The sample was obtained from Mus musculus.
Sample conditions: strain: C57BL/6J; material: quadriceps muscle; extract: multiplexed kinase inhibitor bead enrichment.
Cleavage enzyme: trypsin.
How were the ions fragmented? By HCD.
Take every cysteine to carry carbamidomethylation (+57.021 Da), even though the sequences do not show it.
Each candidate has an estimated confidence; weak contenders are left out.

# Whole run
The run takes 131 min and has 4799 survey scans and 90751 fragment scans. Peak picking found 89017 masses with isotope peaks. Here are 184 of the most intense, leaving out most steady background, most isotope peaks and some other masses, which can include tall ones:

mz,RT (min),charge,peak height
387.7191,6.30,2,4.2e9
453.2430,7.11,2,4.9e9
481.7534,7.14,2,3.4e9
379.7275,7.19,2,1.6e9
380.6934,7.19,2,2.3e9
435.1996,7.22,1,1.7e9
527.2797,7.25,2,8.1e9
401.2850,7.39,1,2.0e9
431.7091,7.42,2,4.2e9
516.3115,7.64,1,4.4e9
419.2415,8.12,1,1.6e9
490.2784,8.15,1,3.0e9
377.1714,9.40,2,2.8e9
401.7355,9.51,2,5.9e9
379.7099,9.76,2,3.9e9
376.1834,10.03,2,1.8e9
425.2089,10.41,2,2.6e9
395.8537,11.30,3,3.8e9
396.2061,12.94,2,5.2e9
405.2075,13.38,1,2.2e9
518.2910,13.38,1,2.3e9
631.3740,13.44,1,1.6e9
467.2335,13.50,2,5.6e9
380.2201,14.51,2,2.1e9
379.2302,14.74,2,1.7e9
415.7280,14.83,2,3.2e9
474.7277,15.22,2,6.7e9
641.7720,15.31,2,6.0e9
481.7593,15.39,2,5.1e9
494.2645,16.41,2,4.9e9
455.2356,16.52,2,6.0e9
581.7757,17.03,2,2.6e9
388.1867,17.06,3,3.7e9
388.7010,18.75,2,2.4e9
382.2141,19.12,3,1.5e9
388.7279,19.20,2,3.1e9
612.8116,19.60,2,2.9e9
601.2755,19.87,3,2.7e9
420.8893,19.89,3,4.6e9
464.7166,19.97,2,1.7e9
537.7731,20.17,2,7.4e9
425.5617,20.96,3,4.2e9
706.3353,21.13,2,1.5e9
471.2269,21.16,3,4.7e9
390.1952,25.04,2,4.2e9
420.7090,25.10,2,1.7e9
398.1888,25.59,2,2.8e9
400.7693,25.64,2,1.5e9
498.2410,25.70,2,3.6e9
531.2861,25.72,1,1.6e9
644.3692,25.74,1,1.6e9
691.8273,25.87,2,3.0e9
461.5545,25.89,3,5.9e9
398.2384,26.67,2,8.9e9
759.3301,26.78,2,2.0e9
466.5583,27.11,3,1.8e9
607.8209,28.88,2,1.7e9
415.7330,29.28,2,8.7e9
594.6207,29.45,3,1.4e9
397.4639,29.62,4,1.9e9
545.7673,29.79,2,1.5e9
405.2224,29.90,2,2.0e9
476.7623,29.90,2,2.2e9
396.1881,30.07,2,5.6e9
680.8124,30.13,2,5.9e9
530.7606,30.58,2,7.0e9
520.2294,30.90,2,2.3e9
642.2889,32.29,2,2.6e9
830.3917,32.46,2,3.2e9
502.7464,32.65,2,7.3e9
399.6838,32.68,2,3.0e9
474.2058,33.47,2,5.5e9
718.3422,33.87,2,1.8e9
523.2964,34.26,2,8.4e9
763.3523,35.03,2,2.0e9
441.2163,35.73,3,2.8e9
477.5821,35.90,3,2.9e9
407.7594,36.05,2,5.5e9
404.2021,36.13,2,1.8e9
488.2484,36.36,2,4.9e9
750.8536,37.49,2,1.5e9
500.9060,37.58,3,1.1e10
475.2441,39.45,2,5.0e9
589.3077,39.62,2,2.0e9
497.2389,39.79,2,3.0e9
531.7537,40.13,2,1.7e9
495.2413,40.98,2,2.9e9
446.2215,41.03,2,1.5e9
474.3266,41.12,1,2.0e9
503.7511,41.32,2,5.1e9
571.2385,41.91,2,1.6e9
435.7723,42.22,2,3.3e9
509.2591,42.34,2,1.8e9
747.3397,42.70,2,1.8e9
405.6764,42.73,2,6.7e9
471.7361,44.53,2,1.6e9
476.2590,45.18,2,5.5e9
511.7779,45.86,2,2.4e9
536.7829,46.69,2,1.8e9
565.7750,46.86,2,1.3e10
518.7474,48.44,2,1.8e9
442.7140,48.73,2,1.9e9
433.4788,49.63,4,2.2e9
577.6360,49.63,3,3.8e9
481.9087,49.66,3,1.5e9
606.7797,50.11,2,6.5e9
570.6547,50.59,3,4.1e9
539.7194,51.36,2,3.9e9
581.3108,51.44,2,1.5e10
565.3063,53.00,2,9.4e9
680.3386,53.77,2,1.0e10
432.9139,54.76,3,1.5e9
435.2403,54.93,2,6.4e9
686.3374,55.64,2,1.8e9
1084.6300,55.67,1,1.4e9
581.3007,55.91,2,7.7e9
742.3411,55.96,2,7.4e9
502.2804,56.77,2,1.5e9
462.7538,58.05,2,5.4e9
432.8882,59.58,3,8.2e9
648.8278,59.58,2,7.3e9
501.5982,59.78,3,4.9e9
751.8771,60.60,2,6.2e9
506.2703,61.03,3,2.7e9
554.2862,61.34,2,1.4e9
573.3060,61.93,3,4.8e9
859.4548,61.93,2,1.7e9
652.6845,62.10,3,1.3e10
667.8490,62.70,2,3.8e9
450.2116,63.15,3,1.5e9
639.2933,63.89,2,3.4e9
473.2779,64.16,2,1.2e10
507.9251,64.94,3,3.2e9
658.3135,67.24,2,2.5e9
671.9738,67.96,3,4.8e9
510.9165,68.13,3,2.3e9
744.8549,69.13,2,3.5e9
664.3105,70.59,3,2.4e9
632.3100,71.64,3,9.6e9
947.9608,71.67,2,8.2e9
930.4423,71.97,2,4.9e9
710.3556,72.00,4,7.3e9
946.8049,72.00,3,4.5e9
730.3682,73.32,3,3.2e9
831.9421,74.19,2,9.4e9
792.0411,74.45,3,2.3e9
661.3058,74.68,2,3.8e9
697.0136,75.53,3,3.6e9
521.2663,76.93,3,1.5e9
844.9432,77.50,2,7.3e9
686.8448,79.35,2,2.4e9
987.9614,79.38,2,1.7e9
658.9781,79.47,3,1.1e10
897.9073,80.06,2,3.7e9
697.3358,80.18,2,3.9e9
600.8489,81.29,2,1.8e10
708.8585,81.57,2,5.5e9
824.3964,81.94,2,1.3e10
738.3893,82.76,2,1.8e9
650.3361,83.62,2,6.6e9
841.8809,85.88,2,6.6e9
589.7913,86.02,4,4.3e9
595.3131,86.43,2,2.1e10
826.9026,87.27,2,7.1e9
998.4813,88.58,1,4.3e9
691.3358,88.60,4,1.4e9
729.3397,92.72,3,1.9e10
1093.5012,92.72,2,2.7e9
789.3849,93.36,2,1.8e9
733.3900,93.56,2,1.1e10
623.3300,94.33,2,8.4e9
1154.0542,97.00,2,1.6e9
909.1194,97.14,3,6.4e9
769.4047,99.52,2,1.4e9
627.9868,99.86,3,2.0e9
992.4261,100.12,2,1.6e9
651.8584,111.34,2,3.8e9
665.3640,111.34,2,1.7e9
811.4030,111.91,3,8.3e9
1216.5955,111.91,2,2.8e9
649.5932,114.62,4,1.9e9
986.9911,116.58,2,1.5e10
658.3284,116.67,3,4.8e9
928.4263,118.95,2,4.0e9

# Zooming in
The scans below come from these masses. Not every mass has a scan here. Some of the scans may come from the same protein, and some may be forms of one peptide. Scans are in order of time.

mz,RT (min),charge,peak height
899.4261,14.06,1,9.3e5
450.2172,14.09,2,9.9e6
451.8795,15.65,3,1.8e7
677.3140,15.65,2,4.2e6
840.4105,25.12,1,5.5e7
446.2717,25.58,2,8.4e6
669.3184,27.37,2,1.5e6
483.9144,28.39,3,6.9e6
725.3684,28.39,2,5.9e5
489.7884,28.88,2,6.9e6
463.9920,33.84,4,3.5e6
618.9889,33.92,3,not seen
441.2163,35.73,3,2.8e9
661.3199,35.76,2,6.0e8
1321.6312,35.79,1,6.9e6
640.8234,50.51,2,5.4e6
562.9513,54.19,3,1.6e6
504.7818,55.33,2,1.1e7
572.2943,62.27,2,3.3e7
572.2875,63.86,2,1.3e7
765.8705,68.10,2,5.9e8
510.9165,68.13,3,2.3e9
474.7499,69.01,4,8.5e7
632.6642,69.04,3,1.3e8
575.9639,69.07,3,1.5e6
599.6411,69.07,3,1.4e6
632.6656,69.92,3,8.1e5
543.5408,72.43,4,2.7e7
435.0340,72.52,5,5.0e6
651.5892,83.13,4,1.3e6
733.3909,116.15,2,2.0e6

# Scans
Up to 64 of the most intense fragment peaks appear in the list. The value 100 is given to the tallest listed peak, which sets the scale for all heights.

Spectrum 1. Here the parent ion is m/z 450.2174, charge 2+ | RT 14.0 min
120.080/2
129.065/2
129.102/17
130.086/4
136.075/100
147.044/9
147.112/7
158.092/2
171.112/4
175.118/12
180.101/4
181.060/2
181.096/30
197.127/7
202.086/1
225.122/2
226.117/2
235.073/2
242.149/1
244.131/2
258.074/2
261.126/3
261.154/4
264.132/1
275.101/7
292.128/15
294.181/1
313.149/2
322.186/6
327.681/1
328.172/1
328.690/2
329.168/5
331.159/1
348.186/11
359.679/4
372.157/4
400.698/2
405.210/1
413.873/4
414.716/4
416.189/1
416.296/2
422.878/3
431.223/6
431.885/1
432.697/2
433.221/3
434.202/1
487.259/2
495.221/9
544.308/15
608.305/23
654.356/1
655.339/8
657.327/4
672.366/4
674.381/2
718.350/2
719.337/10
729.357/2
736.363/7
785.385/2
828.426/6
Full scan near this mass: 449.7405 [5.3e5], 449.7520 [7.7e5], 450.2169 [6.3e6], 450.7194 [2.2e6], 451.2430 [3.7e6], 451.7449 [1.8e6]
Best match: YQIM(ox)SNK, probability 0.99
Source protein: Myosin-4 (Myh4, Q5SX39) (or a close relative)
What each peak is: 147.112 (y1), 261.154 (y2), 348.186 (y3), 495.221 (y4), 608.305 (y5), 736.363 (y6), 292.128 (b2), 405.210 (b3), 129.102 (y1-H2O), 130.086 (y1-NH3), 244.131 (y2-NH3), 331.159 (y3-NH3), 431.223 (y4-CH4SO), 544.308 (y5-CH4SO), 672.366 (y6-CH4SO), 718.350 (y6-H2O), 719.337 (y6-NH3), 359.679 (y6-H2O++), 275.101 (b2-NH3), 264.132 (a2), 235.073 (M(ox)S internal), 242.149 (QI internal), 261.126 (IM(ox) internal), 136.075 (Y immonium)

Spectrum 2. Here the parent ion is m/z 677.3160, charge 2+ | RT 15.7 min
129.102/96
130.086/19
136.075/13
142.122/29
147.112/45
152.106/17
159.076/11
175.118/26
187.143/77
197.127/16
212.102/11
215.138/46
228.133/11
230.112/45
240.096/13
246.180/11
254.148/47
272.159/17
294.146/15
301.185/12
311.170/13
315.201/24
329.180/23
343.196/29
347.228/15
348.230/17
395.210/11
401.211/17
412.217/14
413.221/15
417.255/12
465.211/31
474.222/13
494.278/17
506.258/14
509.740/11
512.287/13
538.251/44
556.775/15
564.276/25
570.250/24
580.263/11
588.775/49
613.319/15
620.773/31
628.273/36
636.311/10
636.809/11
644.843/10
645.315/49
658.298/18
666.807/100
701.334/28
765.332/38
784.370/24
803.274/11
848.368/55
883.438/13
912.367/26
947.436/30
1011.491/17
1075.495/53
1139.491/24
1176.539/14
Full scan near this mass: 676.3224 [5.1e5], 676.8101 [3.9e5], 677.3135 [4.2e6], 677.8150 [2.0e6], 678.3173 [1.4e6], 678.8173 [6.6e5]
Best match: LTGAVM(ox)HYGNM(ox)K, probability 0.99
Source protein: Myosin-4 (Myh4, Q5SX39) (or a close relative)
What each peak is: 147.112 (y1), 294.146 (y2), 465.211 (y4), 628.273 (y5), 765.332 (y6), 912.367 (y7), 1139.491 (y10), 570.250 (y10++), 620.773 (y11++), 215.138 (b2), 272.159 (b3), 343.196 (b4), 129.102 (y1-H2O), 130.086 (y1-NH3), 401.211 (y4-CH4SO), 564.276 (y5-CH4SO), 701.334 (y6-CH4SO), 848.368 (y7-CH4SO), 947.436 (y8-CH4SO), 1075.495 (y10-CH4SO), 538.251 (y10-CH4SO++), 1176.539 (y11-CH4SO), 588.775 (y11-CH4SO++), 197.127 (b2-H2O), 254.148 (b3-H2O), 187.143 (a2), 315.201 (a4), 645.315 (precursor-CH4SO++), 212.102 (TGA-H2O internal), 228.133 (GAV internal), 230.112 (TGA internal), 329.180 (TGAV internal), 136.075 (Y immonium)

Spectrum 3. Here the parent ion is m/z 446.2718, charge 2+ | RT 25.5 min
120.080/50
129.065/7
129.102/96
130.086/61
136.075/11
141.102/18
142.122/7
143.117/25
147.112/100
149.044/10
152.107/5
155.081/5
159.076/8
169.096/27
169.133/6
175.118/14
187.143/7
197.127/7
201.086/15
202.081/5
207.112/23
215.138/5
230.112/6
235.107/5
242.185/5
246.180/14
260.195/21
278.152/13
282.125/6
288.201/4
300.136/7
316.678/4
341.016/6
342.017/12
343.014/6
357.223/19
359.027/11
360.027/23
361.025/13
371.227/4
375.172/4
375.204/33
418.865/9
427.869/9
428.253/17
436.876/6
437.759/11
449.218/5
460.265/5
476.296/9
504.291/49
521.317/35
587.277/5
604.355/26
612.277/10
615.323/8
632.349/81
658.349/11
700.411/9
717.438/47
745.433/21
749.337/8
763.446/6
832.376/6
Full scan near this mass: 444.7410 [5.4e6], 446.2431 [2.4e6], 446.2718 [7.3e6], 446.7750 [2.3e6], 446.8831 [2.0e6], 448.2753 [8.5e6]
Best match: RVTFQLK, probability 0.90
Source protein: Myosin-4 (Myh4, Q5SX39) (or a close relative)
What each peak is: 147.112 (y1), 260.195 (y2), 357.223 (b3), 504.291 (b4), 632.349 (b5), 316.678 (b5++), 745.433 (b6), 129.102 (y1-H2O), 130.086 (y1-NH3), 242.185 (y2-H2O), 371.227 (y3-NH3), 615.323 (b5-NH3), 476.296 (a4), 604.355 (a5), 717.438 (a6), 437.759 (precursor-NH3++), 120.080 (F immonium)

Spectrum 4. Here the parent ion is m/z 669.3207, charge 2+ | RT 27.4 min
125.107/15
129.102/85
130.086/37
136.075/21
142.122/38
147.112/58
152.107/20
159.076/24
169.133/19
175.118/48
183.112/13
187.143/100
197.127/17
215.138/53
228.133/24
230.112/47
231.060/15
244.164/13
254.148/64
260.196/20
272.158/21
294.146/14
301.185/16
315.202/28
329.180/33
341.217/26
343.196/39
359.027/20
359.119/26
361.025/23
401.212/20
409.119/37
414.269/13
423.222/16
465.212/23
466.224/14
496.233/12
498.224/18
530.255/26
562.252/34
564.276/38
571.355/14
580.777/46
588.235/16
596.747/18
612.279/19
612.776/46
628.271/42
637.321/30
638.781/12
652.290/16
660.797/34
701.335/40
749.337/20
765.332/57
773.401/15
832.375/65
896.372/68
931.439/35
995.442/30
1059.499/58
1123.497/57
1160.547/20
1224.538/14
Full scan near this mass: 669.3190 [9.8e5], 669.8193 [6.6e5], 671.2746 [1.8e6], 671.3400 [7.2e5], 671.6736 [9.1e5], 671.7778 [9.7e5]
Against scan 2, the neutral mass is about 15.99 Da lighter. Shared peaks include scan 2's b2, b3, b4, y1, y2, y4, y5 and y6. Shifted by that mass, divided by the ion's charge: that scan's y7 to 896.372, y10 to 1123.497, y10++ to 562.252, y11++ to 612.776.
Best match: LTGAVMHYGNM(ox)K, probability 0.99
Source protein: Myosin-4 (Myh4, Q5SX39) (or a close relative)
What each peak is: 147.112 (y1), 294.146 (y2), 465.212 (y4), 628.271 (y5), 765.332 (y6), 896.372 (y7), 995.442 (y8), 498.224 (y8++), 1123.497 (y10), 562.252 (y10++), 1224.538 (y11), 612.776 (y11++), 215.138 (b2), 272.158 (b3), 343.196 (b4), 129.102 (y1-H2O), 130.086 (y1-NH3), 401.212 (y4-CH4SO), 564.276 (y5-CH4SO), 701.335 (y6-CH4SO), 832.375 (y7-CH4SO), 931.439 (y8-CH4SO), 466.224 (y8-CH4SO++), 1059.499 (y10-CH4SO), 530.255 (y10-CH4SO++), 1160.547 (y11-CH4SO), 580.777 (y11-CH4SO++), 197.127 (b2-H2O), 254.148 (b3-H2O), 187.143 (a2), 244.164 (a3), 315.202 (a4), 637.321 (precursor-CH4SO++), 159.076 (TG internal), 228.133 (GAV internal), 230.112 (TGA internal), 329.180 (TGAV internal), 136.075 (Y immonium)

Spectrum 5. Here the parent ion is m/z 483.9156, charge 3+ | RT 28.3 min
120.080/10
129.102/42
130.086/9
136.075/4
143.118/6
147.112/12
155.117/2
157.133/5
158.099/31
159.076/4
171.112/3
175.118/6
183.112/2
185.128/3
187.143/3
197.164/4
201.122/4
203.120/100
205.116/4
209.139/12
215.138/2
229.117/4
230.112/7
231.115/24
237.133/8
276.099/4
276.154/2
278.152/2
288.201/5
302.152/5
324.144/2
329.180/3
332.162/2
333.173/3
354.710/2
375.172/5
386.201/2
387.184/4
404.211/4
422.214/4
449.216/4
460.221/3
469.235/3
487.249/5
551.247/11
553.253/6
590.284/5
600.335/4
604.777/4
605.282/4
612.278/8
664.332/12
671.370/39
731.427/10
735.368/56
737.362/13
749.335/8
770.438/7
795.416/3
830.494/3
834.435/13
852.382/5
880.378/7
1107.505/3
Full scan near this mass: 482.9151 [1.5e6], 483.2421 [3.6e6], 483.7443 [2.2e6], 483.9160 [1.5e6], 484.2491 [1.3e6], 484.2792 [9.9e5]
Best match: KLTGAVMHYGNMK, probability 0.90
Source protein: Myosin-4 (Myh4, Q5SX39) (or a close relative)
What each peak is: 147.112 (y1), 278.152 (y2), 449.216 (y4), 612.278 (y5), 749.335 (y6), 375.172 (y6++), 880.378 (y7), 1107.505 (y10), 604.777 (y11++), 129.102 (y1-H2O), 130.086 (y1-NH3), 136.075 (Y immonium), 605.282 (y11++ isotope)

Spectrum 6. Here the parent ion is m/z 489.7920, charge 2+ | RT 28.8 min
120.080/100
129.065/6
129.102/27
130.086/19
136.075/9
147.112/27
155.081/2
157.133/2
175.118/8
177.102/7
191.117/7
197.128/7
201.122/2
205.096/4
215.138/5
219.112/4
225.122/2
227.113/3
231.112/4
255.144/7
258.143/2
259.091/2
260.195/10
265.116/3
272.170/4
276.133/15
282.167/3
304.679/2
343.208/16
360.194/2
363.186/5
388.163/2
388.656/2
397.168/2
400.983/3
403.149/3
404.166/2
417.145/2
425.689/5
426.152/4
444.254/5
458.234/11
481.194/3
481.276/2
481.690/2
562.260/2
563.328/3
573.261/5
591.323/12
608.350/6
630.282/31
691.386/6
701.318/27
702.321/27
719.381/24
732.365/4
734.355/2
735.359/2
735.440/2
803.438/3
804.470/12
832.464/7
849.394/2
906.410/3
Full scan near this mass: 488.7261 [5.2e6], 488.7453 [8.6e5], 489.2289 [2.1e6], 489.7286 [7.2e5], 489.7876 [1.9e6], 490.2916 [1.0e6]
Relative to scan 3, this peptide measures about 87.04 Da heavier. Recurring here: scan 3's y1 and y2. Shifted by that mass, divided by the ion's charge: scan 3's b3 to 444.254 (b4 here), b4 to 591.323 (b5 here), b5 to 719.381 (b6 here), b5++ to 360.194 (b6++ here), b6 to 832.464 (b7 here).
Best match: SRVTFQLK, probability 0.90
Source protein: Myosin-4 (Myh4, Q5SX39) (or a close relative)
What each peak is: 147.112 (y1), 260.195 (y2), 735.440 (y6), 343.208 (b3), 444.254 (b4), 591.323 (b5), 719.381 (b6), 360.194 (b6++), 832.464 (b7), 129.102 (y1-H2O), 130.086 (y1-NH3), 227.113 (b2-NH3), 563.328 (a5), 691.386 (a6), 804.470 (a7), 481.276 (precursor-NH3++), 201.122 (VT internal), 276.133 (FQ internal), 120.080 (F immonium)

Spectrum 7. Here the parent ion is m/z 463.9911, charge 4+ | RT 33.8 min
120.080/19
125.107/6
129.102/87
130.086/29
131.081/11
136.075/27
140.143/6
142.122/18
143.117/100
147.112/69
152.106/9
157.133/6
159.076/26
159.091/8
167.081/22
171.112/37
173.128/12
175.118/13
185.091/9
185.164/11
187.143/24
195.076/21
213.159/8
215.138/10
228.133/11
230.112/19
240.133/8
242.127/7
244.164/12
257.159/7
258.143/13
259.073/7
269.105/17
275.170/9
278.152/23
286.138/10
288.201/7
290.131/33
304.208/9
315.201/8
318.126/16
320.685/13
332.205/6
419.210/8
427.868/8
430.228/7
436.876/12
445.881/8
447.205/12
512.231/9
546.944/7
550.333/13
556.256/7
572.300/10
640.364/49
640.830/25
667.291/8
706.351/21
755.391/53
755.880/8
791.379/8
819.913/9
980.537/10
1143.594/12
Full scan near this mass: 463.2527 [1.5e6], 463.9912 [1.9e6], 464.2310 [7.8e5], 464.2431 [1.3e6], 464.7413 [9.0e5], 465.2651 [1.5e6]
Against scan 2, this peptide measures about 499.32 Da heavier. Shared peaks include that scan's b2 and y1. Moved by the same mass, divided by the ion's charge: scan 2's y10++ to 819.913 (y14++ here).
Best match: LTGAVMHYGNMKFKQK, probability 0.99
Source protein: Myosin-4 (Myh4, Q5SX39) (or a close relative)
What each peak is: 147.112 (y1), 275.170 (y2), 550.333 (y4), 980.537 (y8), 1143.594 (y9), 572.300 (y9++), 640.830 (y10++), 706.351 (y11++), 755.880 (y12++), 819.913 (y14++), 546.944 (y14+++), 215.138 (b2), 129.102 (y1-H2O), 130.086 (y1-NH3), 257.159 (y2-H2O), 258.143 (y2-NH3), 187.143 (a2), 244.164 (a3), 228.133 (GAV internal), 230.112 (TGA internal), 120.080 (F immonium), 136.075 (Y immonium)
Likely interfering peptide: AVDPIDAPK, 2+, precursor 463.25. Ions: 171.112 (b2), 286.138 (b3), 315.201 (y3), 430.228 (y4), 640.364 (y6), 755.391 (y7)

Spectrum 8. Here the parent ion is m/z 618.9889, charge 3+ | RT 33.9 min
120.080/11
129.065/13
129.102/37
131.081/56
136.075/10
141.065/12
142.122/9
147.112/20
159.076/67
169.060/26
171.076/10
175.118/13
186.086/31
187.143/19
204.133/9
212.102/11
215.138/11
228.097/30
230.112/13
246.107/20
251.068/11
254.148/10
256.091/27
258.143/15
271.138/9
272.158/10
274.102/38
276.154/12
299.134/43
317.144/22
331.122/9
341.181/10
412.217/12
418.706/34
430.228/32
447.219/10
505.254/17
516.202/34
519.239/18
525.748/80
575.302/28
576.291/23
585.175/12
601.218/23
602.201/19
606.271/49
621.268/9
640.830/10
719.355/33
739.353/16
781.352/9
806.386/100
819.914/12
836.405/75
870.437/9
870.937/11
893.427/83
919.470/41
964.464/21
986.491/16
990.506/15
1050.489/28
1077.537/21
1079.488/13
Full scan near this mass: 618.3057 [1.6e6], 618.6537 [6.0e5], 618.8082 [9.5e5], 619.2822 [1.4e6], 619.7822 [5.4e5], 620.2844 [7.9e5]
Best match: LTGAVMHYGNMKFKQK isolated at M+2, probability 0.80
Source protein: Myosin-4 (Myh4, Q5SX39) (or a close relative), if the peptide is right
What each peak is: 147.112 (y1), 640.830 (y10++), 819.914 (y14++), 870.437 (y15++), 215.138 (b2), 272.158 (b3), 129.102 (y1-H2O), 258.143 (y2-NH3), 254.148 (b3-H2O), 187.143 (a2), 120.080 (F immonium), 136.075 (Y immonium), 870.937 (y15++ isotope)

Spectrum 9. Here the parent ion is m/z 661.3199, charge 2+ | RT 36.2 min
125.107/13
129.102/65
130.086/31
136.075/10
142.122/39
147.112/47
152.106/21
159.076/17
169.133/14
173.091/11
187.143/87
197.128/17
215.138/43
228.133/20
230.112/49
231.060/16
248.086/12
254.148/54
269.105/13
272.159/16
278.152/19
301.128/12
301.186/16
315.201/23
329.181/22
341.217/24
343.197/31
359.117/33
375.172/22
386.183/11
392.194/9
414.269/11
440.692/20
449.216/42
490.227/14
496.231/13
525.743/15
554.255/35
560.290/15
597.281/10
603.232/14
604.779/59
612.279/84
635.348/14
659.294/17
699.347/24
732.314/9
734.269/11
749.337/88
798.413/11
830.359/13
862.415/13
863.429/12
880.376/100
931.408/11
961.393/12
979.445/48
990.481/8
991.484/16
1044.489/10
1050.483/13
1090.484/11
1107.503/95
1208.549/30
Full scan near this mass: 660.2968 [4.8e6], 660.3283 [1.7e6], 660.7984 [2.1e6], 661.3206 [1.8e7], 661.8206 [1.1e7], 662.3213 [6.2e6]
Relative to scan 4, this peptide measures about 16.00 Da lighter. Recurring here: that scan's b2, b3, b4 and y1. Moved by the same mass: scan 4's y2 to 278.152, y4 to 449.216, y5 to 612.279, y6 to 749.337, y7 to 880.376.
Best match: LTGAVMHYGNMK, probability 0.99
Source protein: Myosin-4 (Myh4, Q5SX39) (or a close relative)
What each peak is: 147.112 (y1), 278.152 (y2), 392.194 (y3), 449.216 (y4), 612.279 (y5), 749.337 (y6), 375.172 (y6++), 880.376 (y7), 440.692 (y7++), 979.445 (y8), 490.227 (y8++), 1050.483 (y9), 525.743 (y9++), 1107.503 (y10), 554.255 (y10++), 1208.549 (y11), 604.779 (y11++), 215.138 (b2), 272.159 (b3), 343.197 (b4), 1044.489 (b10), 129.102 (y1-H2O), 130.086 (y1-NH3), 732.314 (y6-NH3), 1090.484 (y10-NH3), 197.128 (b2-H2O), 254.148 (b3-H2O), 187.143 (a2), 315.201 (a4), 159.076 (TG internal), 228.133 (GAV internal), 230.112 (TGA internal), 269.105 (MH internal), 301.128 (HY internal), 329.181 (TGAV internal), 136.075 (Y immonium)
Likely interfering peptide: DDQVYPM(ox)NPPK, 2+, precursor 660.30. Ions: 231.060 (b2), 341.217 (y3), 359.117 (b3), 699.347 (y6), 862.415 (y7)

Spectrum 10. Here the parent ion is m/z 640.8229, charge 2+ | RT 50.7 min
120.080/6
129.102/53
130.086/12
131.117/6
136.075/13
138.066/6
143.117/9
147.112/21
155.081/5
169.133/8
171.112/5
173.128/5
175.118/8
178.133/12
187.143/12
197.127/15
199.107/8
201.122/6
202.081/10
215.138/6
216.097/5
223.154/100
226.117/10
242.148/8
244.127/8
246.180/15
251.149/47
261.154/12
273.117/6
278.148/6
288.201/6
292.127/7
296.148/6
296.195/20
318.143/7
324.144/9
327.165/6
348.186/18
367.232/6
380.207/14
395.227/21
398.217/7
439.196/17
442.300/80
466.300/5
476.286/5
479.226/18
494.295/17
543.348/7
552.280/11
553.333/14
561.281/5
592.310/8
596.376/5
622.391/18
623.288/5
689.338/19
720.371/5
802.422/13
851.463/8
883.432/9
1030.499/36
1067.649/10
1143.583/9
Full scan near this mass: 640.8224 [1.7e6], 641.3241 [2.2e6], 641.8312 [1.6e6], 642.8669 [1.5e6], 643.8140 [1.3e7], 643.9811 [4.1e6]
Against scan 1, this peptide measures about 381.21 Da heavier. Shared peaks include scan 1's y1, y2 and y3.
Best match: HIFYQIMSNK, probability 0.99
Source protein: Myosin-4 (Myh4, Q5SX39) (or a close relative)
What each peak is: 147.112 (y1), 261.154 (y2), 348.186 (y3), 479.226 (y4), 592.310 (y5), 720.371 (y6), 883.432 (y7), 1030.499 (y8), 1143.583 (y9), 251.149 (b2), 398.217 (b3), 561.281 (b4), 689.338 (b5), 802.422 (b6), 129.102 (y1-H2O), 130.086 (y1-NH3), 244.127 (y2-NH3), 380.207 (b3-H2O), 223.154 (a2), 202.081 (SN internal), 242.148 (QI internal), 292.127 (YQ internal), 439.196 (FYQ internal), 552.280 (IFYQ internal), 120.080 (F immonium), 136.075 (Y immonium)

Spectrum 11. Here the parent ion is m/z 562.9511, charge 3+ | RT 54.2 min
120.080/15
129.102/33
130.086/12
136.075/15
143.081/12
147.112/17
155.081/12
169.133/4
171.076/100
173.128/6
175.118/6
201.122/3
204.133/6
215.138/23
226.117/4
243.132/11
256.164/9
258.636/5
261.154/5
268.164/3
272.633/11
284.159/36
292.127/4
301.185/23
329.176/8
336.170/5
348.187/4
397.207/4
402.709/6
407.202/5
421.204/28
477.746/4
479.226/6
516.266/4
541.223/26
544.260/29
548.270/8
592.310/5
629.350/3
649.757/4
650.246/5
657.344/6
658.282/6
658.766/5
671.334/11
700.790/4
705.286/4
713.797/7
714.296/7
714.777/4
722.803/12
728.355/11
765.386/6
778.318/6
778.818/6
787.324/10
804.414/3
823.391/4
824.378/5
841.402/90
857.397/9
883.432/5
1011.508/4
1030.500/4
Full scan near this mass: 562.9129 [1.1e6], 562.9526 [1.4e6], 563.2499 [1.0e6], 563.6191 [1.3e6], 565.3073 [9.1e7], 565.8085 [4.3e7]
Compared with scan 10, this peptide measures about 406.20 Da heavier. The peaks in common include that scan's y1, y2, y3, y4, y5, y7 and y8. Moved by the same mass: that scan's b2 to 657.344 (b5 here), b3 to 804.414 (b6 here).
Best match: RSYHIFYQIMSNK, probability 0.99
Source protein: Myosin-4 (Myh4, Q5SX39) (or a close relative)
What each peak is: 147.112 (y1), 261.154 (y2), 348.187 (y3), 479.226 (y4), 592.310 (y5), 883.432 (y7), 1030.500 (y8), 407.202 (b3), 544.260 (b4), 272.633 (b4++), 657.344 (b5), 329.176 (b5++), 804.414 (b6), 402.709 (b6++), 548.270 (b8++), 129.102 (y1-H2O), 130.086 (y1-NH3), 516.266 (a4), 629.350 (a5), 120.080 (F immonium), 136.075 (Y immonium)

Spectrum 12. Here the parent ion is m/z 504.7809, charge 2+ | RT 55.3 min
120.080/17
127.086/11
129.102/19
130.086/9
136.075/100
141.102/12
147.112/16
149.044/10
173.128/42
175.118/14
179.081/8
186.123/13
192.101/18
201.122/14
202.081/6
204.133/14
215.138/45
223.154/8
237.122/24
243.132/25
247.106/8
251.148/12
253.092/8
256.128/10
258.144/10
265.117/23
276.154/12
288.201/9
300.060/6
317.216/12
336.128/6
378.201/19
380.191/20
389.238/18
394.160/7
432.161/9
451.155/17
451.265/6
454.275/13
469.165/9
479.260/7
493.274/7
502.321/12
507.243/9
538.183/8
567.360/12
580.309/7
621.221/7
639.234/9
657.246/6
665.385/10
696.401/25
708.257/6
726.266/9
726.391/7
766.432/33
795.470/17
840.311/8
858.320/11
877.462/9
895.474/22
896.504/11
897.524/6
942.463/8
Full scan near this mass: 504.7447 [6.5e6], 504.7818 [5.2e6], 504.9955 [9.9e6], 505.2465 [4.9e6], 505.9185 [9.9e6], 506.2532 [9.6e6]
Best match: IETYLLEK, probability 0.99
Source protein: Myosin-4 (Myh4, Q5SX39) (or a close relative)
What each peak is: 147.112 (y1), 276.154 (y2), 389.238 (y3), 502.321 (y4), 665.385 (y5), 766.432 (y6), 895.474 (y7), 243.132 (b2), 507.243 (b4), 129.102 (y1-H2O), 130.086 (y1-NH3), 258.144 (y2-H2O), 877.462 (y7-H2O), 215.138 (a2), 378.201 (TYL internal), 394.160 (ETY internal), 136.075 (Y immonium)

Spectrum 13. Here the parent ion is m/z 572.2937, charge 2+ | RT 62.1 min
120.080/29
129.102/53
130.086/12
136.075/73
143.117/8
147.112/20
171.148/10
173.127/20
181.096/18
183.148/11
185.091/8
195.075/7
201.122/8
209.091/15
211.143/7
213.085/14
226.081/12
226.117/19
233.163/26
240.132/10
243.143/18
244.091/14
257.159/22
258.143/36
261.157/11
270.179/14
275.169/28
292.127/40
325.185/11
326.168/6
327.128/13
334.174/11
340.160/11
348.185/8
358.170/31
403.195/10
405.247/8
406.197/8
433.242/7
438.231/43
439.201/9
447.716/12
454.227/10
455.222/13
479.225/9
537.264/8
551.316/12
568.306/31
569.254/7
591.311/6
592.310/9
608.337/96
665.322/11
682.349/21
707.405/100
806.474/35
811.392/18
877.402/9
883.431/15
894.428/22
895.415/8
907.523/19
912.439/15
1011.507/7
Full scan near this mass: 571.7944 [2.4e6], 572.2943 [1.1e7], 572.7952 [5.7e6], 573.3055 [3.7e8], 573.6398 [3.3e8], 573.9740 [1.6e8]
Against scan 10, the neutral mass is about 137.06 Da lighter. Recurring here: scan 10's y1, y3, y4 and y5. Shifted by that mass: scan 10's b3 to 261.157 (b2 here).
Best match: IFYQIMSNK, probability 0.90
Source protein: Myosin-4 (Myh4, Q5SX39) (or a close relative)
What each peak is: 147.112 (y1), 348.185 (y3), 479.225 (y4), 592.310 (y5), 261.157 (b2), 883.431 (b7), 129.102 (y1-H2O), 130.086 (y1-NH3), 243.143 (y2-H2O), 233.163 (a2), 120.080 (F immonium), 136.075 (Y immonium)

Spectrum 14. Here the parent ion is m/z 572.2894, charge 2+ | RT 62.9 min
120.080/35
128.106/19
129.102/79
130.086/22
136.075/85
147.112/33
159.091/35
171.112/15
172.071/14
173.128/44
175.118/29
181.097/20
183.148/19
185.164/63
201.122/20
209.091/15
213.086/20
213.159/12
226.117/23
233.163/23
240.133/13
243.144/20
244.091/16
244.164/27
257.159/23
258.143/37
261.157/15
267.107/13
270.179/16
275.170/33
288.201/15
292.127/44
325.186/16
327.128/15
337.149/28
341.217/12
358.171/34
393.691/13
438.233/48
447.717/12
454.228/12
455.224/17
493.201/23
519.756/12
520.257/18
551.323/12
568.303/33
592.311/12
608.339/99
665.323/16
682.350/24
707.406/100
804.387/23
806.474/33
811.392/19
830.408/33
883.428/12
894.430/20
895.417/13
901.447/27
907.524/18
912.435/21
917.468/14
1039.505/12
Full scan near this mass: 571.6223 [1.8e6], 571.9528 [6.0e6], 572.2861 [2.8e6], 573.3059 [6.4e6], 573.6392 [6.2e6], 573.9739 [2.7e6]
Best match: IFYQIMSNK, probability 0.45
Source protein: Myosin-4 (Myh4, Q5SX39) (or a close relative), if the peptide is right
What each peak is: 147.112 (y1), 592.311 (y5), 261.157 (b2), 883.428 (b7), 129.102 (y1-H2O), 130.086 (y1-NH3), 243.144 (y2-H2O), 233.163 (a2), 120.080 (F immonium), 136.075 (Y immonium)

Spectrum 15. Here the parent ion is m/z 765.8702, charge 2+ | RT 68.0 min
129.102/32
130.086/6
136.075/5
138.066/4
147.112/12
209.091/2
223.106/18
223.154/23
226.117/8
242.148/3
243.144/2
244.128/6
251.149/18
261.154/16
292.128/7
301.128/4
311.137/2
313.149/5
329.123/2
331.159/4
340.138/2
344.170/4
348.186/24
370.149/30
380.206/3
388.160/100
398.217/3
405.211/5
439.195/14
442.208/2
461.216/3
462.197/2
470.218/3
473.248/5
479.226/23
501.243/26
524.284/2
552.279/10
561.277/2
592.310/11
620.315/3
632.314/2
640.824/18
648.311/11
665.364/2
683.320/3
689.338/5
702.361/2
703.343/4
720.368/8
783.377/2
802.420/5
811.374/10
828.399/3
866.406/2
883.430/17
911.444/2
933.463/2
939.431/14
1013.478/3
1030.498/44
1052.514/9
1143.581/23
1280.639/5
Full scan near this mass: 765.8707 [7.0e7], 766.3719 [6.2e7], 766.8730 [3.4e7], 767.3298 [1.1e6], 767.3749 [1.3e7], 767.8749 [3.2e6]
Compared with scan 11, this peptide measures about 156.11 Da lighter. Recurring here: that scan's y1, y2, y3, y4, y5, y7 and y8. Shifted by that mass, divided by the ion's charge: scan 11's b4 to 388.160 (b3 here), b5 to 501.243 (b4 here), b6 to 648.311 (b5 here), b8++ to 470.218 (b7++ here).
Best match: SYHIFYQIMSNK, probability 0.99
Source protein: Myosin-4 (Myh4, Q5SX39) (or a close relative)
What each peak is: 147.112 (y1), 261.154 (y2), 348.186 (y3), 479.226 (y4), 592.310 (y5), 720.368 (y6), 883.430 (y7), 1030.498 (y8), 1143.581 (y9), 1280.639 (y10), 640.824 (y10++), 388.160 (b3), 501.243 (b4), 648.311 (b5), 811.374 (b6), 939.431 (b7), 470.218 (b7++), 1052.514 (b8), 129.102 (y1-H2O), 130.086 (y1-NH3), 243.144 (y2-H2O), 244.128 (y2-NH3), 331.159 (y3-NH3), 461.216 (y4-H2O), 462.197 (y4-NH3), 702.361 (y6-H2O), 703.343 (y6-NH3), 866.406 (y7-NH3), 1013.478 (y8-NH3), 632.314 (y10-NH3++), 370.149 (b3-H2O), 223.106 (a2), 473.248 (a4), 620.315 (a5), 783.377 (a6), 223.154 (HI-CO internal), 242.148 (QI internal), 251.149 (HI internal), 292.128 (YQ internal), 301.128 (YH internal), 311.137 (FY internal), 398.217 (HIF internal), 405.211 (YQI internal), 439.195 (FYQ internal), 552.279 (IFYQ internal), 561.277 (YHIF internal), 136.075 (Y immonium)

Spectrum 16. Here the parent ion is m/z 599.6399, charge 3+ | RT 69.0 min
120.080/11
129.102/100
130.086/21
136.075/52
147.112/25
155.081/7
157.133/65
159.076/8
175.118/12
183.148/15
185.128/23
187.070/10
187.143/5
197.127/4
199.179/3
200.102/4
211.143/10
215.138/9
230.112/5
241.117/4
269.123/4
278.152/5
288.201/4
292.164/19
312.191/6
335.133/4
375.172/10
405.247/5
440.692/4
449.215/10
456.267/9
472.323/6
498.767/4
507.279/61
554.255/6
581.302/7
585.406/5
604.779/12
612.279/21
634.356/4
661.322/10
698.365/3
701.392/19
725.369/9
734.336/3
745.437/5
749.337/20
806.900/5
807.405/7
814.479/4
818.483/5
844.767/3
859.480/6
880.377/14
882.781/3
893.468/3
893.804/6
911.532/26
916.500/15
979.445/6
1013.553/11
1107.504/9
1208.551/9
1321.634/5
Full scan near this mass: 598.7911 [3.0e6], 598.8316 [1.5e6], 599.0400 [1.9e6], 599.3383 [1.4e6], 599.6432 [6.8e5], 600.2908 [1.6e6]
Relative to scan 5, this peptide measures about 347.17 Da heavier. Shared peaks include scan 5's y2, y4, y5, y6, y6++, y7, y10 and y11++.
Best match: AIYKLTGAVMHYGNMK, probability 0.99
Source protein: Myosin-4 (Myh4, Q5SX39)
What each peak is: 147.112 (y1), 278.152 (y2), 449.215 (y4), 612.279 (y5), 749.337 (y6), 375.172 (y6++), 880.377 (y7), 440.692 (y7++), 979.445 (y8), 1107.504 (y10), 554.255 (y10++), 1208.551 (y11), 604.779 (y11++), 1321.634 (y12), 661.322 (y12++), 725.369 (y13++), 806.900 (y14++), 185.128 (b2), 129.102 (y1-H2O), 130.086 (y1-NH3), 157.133 (a2), 159.076 (TG internal), 187.143 (LT-CO internal), 197.127 (LT-H2O internal), 215.138 (LT internal), 230.112 (TGA internal), 292.164 (YK internal), 335.133 (YGN internal), 405.247 (IYK internal), 136.075 (Y immonium), 807.405 (y14++ isotope)

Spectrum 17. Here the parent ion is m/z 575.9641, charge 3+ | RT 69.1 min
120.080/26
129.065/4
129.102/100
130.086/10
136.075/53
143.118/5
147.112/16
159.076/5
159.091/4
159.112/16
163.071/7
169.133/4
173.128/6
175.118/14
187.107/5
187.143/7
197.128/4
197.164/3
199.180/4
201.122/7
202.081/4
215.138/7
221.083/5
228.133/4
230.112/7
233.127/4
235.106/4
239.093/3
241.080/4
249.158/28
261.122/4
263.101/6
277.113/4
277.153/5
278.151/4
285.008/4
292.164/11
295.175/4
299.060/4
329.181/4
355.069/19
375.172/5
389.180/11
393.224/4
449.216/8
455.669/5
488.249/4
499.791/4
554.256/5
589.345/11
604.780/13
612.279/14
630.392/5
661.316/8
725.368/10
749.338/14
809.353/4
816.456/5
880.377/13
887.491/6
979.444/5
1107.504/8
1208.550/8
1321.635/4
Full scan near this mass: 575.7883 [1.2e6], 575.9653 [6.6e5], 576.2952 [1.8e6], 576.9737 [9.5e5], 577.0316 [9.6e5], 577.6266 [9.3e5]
Best match: LYKLTGAVMHYGNMK, probability 0.50; or IYKLTGAVMHYGNMK, probability 0.50
Leucine and isoleucine cannot be told apart here.
Source protein: Myosin-4 (Myh4, Q5SX39) (or a close relative)
What each peak is under the best match: 147.112 (y1), 278.151 (y2), 449.216 (y4), 612.279 (y5), 749.338 (y6), 375.172 (y6++), 880.377 (y7), 979.444 (y8), 1107.504 (y10), 554.256 (y10++), 1208.550 (y11), 604.780 (y11++), 1321.635 (y12), 661.316 (y12++), 725.368 (y13++), 277.153 (b2), 129.102 (y1-H2O), 130.086 (y1-NH3), 249.158 (a2), 228.133 (GAV internal), 230.112 (TGA internal), 329.181 (TGAV internal), 136.075 (Y immonium)

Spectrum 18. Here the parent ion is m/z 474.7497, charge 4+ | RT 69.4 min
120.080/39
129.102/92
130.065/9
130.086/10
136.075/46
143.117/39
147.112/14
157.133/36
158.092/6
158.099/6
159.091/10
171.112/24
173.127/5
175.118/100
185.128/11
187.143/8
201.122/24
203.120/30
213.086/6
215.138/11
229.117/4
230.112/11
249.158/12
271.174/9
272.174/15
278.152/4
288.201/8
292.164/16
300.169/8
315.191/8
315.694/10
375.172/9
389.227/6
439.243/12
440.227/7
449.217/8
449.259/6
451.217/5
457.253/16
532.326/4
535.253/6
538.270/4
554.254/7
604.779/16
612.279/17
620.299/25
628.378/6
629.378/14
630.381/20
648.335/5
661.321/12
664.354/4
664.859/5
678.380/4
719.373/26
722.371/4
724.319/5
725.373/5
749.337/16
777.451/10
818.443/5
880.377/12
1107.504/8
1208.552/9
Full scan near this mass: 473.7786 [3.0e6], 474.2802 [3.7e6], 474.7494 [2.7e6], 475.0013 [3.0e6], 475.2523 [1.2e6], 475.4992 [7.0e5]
Compared with scan 16, the neutral mass is about 99.07 Da heavier. Recurring here: that scan's y6++, y7, y10, y10++, y11, y11++, y12++ and y13++.
Best match: VAIYKLTGAVMHYGNMK, probability 0.99
Source protein: Myosin-4 (Myh4, Q5SX39)
What each peak is: 147.112 (y1), 278.152 (y2), 449.217 (y4), 612.279 (y5), 749.337 (y6), 375.172 (y6++), 880.377 (y7), 1107.504 (y10), 554.254 (y10++), 1208.552 (y11), 604.779 (y11++), 661.321 (y12++), 725.373 (y13++), 538.270 (y14+++), 171.112 (b2), 129.102 (y1-H2O), 130.086 (y1-NH3), 143.117 (a2), 230.112 (TGA internal), 136.075 (Y immonium)

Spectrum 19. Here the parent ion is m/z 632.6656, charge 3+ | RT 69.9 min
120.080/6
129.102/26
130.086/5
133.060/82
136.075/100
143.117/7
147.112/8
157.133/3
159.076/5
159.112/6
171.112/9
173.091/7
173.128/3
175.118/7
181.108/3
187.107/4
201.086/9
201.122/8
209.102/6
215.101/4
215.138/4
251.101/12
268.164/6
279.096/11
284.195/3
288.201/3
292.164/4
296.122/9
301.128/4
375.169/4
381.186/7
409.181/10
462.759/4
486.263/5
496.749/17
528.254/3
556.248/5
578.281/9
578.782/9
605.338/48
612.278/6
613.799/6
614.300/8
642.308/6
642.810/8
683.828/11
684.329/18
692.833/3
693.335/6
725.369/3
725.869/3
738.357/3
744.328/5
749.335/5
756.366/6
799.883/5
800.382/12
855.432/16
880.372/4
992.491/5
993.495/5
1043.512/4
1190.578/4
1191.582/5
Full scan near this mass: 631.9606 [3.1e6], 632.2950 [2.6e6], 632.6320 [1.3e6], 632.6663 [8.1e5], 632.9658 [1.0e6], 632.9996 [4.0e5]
The same neutral mass as scan 18, in a different charge state and at about the same time. Shared peaks include that scan's b2, y1, y5, y6, y6++, y7 and y13++.
Best match: VAIYKLTGAVMHYGNMK, probability 0.90
Source protein: Myosin-4 (Myh4, Q5SX39)
What each peak is: 147.112 (y1), 612.278 (y5), 749.335 (y6), 375.169 (y6++), 880.372 (y7), 725.369 (y13++), 171.112 (b2), 284.195 (b3), 129.102 (y1-H2O), 130.086 (y1-NH3), 143.117 (a2), 136.075 (Y immonium), 725.869 (y13++ isotope)

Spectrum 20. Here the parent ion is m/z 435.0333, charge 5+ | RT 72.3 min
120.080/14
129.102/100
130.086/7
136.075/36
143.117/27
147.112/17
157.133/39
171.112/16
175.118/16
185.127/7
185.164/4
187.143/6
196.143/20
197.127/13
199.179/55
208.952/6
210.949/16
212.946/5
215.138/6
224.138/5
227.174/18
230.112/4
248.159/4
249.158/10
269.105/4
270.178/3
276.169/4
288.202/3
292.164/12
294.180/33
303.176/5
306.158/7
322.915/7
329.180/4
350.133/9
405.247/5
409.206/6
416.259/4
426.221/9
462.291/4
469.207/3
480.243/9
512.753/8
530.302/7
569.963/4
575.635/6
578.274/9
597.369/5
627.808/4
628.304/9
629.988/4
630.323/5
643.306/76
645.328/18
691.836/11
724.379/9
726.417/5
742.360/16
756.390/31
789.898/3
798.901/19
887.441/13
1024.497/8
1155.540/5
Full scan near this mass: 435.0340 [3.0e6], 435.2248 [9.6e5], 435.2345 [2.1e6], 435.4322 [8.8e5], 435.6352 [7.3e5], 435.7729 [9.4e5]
Relative to scan 19, this peptide measures about 275.16 Da heavier. Shared peaks include scan 19's b2 and y1. Moved by the same mass, divided by the ion's charge: scan 19's y5 to 887.441 (y7 here), y6 to 1024.497 (y8 here), y6++ to 512.753 (y8++ here), y7 to 1155.540 (y9 here).
Best match: VAIYKLTGAVMHYGNMKFK, probability 0.99
Source protein: Myosin-4 (Myh4, Q5SX39)
What each peak is: 147.112 (y1), 294.180 (y2), 724.379 (y6), 887.441 (y7), 1024.497 (y8), 512.753 (y8++), 1155.540 (y9), 578.274 (y9++), 627.808 (y10++), 691.836 (y12++), 742.360 (y13++), 798.901 (y14++), 575.635 (y15+++), 629.988 (y16+++), 171.112 (b2), 129.102 (y1-H2O), 130.086 (y1-NH3), 276.169 (y2-H2O), 405.247 (y3-NH3), 789.898 (y14-H2O++), 143.117 (a2), 230.112 (TGA internal), 329.180 (TGAV internal), 120.080 (F immonium), 136.075 (Y immonium), 630.323 (y16+++ isotope)

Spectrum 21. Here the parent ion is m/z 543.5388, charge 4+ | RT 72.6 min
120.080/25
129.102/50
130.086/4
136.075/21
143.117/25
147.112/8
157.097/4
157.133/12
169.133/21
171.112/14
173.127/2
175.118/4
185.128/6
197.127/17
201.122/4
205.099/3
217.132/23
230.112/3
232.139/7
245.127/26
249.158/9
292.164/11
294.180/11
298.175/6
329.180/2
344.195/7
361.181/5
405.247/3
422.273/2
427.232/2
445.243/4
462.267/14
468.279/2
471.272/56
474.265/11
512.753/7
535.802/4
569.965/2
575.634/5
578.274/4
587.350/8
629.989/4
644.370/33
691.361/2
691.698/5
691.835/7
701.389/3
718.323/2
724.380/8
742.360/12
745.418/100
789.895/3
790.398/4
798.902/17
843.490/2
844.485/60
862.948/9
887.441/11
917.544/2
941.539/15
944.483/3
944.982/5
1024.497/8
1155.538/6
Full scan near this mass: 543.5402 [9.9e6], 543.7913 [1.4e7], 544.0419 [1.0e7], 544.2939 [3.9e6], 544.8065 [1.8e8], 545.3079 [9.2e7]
The same neutral mass as scan 20, in a different charge state and at about the same time. Shared peaks include scan 20's y8++, y9, y9++, y12++, y13++, y14++, y15+++ and y16+++.
Best match: VAIYKLTGAVMHYGNMKFK, probability 0.99
Source protein: Myosin-4 (Myh4, Q5SX39)
What each peak is: 147.112 (y1), 294.180 (y2), 422.273 (y3), 724.380 (y6), 887.441 (y7), 1024.497 (y8), 512.753 (y8++), 1155.538 (y9), 578.274 (y9++), 691.835 (y12++), 742.360 (y13++), 798.902 (y14++), 862.948 (y15++), 575.634 (y15+++), 944.483 (y16++), 629.989 (y16+++), 691.361 (y18+++), 171.112 (b2), 917.544 (b9), 129.102 (y1-H2O), 130.086 (y1-NH3), 405.247 (y3-NH3), 789.895 (y14-H2O++), 143.117 (a2), 230.112 (TGA internal), 329.180 (TGAV internal), 120.080 (F immonium), 136.075 (Y immonium), 691.698 (y18+++ isotope), 790.398 (y14-H2O++ isotope), 944.982 (y16++ isotope)

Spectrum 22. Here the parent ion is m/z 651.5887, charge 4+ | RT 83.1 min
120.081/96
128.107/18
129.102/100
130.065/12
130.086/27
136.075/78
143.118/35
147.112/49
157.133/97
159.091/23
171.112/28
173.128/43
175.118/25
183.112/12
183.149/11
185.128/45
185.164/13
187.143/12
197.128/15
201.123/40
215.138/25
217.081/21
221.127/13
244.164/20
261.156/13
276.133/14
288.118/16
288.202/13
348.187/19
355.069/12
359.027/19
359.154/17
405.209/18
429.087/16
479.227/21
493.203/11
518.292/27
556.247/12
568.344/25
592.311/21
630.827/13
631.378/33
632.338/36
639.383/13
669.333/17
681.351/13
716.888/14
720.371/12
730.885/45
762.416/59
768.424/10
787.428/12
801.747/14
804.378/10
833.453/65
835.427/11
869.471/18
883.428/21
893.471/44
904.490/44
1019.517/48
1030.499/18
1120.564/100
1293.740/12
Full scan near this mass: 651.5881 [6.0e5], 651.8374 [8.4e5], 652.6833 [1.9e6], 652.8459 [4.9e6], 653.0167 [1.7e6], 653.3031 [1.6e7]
Against scan 11, this peptide measures about 916.49 Da heavier. Recurring here: that scan's y1, y2, y4, y5, y7 and y8. Shifted by that mass, divided by the ion's charge: scan 11's b4++ to 730.885 (b12++ here), b5++ to 787.428 (b13++ here).
Best match: VTFQLKAERSYHIFYQIMSNK, probability 0.99
Source protein: Myosin-4 (Myh4, Q5SX39) (or a close relative)
What each peak is: 147.112 (y1), 261.156 (y2), 479.227 (y4), 592.311 (y5), 720.371 (y6), 883.428 (y7), 1030.499 (y8), 801.747 (y19+++), 835.427 (y20+++), 201.123 (b2), 348.187 (b3), 730.885 (b12++), 787.428 (b13++), 129.102 (y1-H2O), 130.086 (y1-NH3), 183.112 (b2-H2O), 173.128 (a2), 120.081 (F immonium), 136.075 (Y immonium)

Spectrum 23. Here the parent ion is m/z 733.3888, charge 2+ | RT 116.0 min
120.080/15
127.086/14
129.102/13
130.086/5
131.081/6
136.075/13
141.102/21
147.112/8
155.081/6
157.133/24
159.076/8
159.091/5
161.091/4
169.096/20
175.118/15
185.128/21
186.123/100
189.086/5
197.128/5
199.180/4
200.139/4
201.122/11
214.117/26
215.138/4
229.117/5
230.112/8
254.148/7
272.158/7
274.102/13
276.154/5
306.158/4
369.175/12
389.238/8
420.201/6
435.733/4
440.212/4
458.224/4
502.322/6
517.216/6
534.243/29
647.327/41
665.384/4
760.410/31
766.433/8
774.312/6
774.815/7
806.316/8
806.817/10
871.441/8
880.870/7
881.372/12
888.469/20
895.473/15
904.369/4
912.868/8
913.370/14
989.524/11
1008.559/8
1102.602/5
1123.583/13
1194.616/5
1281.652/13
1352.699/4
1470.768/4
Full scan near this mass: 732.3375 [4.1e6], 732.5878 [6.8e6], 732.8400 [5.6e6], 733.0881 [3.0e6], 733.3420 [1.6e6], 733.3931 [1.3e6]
Compared with scan 12, this peptide measures about 457.22 Da heavier. Recurring here: that scan's y1, y2, y3, y4, y5, y6 and y7.
Best match: LASADIETYLLEK, probability 0.99
Source protein: Myosin-4 (Myh4, Q5SX39) (or a close relative)
What each peak is: 147.112 (y1), 276.154 (y2), 389.238 (y3), 502.322 (y4), 665.384 (y5), 766.433 (y6), 895.473 (y7), 1008.559 (y8), 1123.583 (y9), 1194.616 (y10), 1281.652 (y11), 1352.699 (y12), 185.128 (b2), 272.158 (b3), 458.224 (b5), 129.102 (y1-H2O), 130.086 (y1-NH3), 254.148 (b3-H2O), 440.212 (b5-H2O), 157.133 (a2), 230.112 (ASA internal), 274.102 (SAD internal), 136.075 (Y immonium)

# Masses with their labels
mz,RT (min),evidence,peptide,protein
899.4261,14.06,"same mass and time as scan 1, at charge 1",YQIM(ox)SNK,Myh4 (or a close relative)
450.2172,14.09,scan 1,YQIM(ox)SNK,Myh4 (or a close relative)
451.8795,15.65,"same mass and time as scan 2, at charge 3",LTGAVM(ox)HYGNM(ox)K,Myh4 (or a close relative)
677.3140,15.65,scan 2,LTGAVM(ox)HYGNM(ox)K,Myh4 (or a close relative)
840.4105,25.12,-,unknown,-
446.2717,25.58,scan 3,RVTFQLK,Myh4 (or a close relative)
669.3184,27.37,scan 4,LTGAVMHYGNM(ox)K,Myh4 (or a close relative)
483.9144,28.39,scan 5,KLTGAVMHYGNMK,Myh4 (or a close relative)
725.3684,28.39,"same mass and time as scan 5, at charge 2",KLTGAVMHYGNMK,Myh4 (or a close relative)
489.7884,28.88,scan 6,SRVTFQLK,Myh4 (or a close relative)
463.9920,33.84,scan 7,LTGAVMHYGNMKFKQK,Myh4 (or a close relative)
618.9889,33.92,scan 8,LTGAVMHYGNMKFKQK isolated at M+2 (uncertain),"Myh4 (or a close relative), if the peptide is right"
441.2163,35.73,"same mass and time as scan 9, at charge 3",LTGAVMHYGNMK,Myh4 (or a close relative)
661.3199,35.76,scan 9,LTGAVMHYGNMK,Myh4 (or a close relative)
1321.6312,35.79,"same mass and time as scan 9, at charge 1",LTGAVMHYGNMK,Myh4 (or a close relative)
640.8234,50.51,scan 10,HIFYQIMSNK,Myh4 (or a close relative)
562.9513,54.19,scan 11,RSYHIFYQIMSNK,Myh4 (or a close relative)
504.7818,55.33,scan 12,IETYLLEK,Myh4 (or a close relative)
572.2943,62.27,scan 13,IFYQIMSNK,Myh4 (or a close relative)
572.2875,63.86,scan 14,IFYQIMSNK (only a guess),"Myh4 (or a close relative), if the peptide is right"
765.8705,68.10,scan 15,SYHIFYQIMSNK,Myh4 (or a close relative)
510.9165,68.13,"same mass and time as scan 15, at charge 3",SYHIFYQIMSNK,Myh4 (or a close relative)
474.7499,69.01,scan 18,VAIYKLTGAVMHYGNMK,Myh4
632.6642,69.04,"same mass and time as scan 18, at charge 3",VAIYKLTGAVMHYGNMK,Myh4
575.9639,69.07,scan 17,LYKLTGAVMHYGNMK (I or L uncertain),Myh4 (or a close relative)
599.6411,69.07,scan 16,AIYKLTGAVMHYGNMK,Myh4
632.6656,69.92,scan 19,VAIYKLTGAVMHYGNMK,Myh4
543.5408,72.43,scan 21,VAIYKLTGAVMHYGNMKFK,Myh4
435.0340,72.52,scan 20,VAIYKLTGAVMHYGNMKFK,Myh4
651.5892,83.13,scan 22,VTFQLKAERSYHIFYQIMSNK,Myh4 (or a close relative)
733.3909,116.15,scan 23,LASADIETYLLEK,Myh4 (or a close relative)

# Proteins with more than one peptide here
- Scans 1, 2, 3, 4, 5, 6, 7, 9, 10, 11, 12, 13, 15, 16, 17, 18, 19, 20, 21, 22 and 23: 17 peptides of Myosin-4 (Myh4, Q5SX39). These scans cover residues 261-296 and 350-370 of its 1939 residues. 14 of the peptides could also come from a close relative. Scans 8 and 14 may belong here too.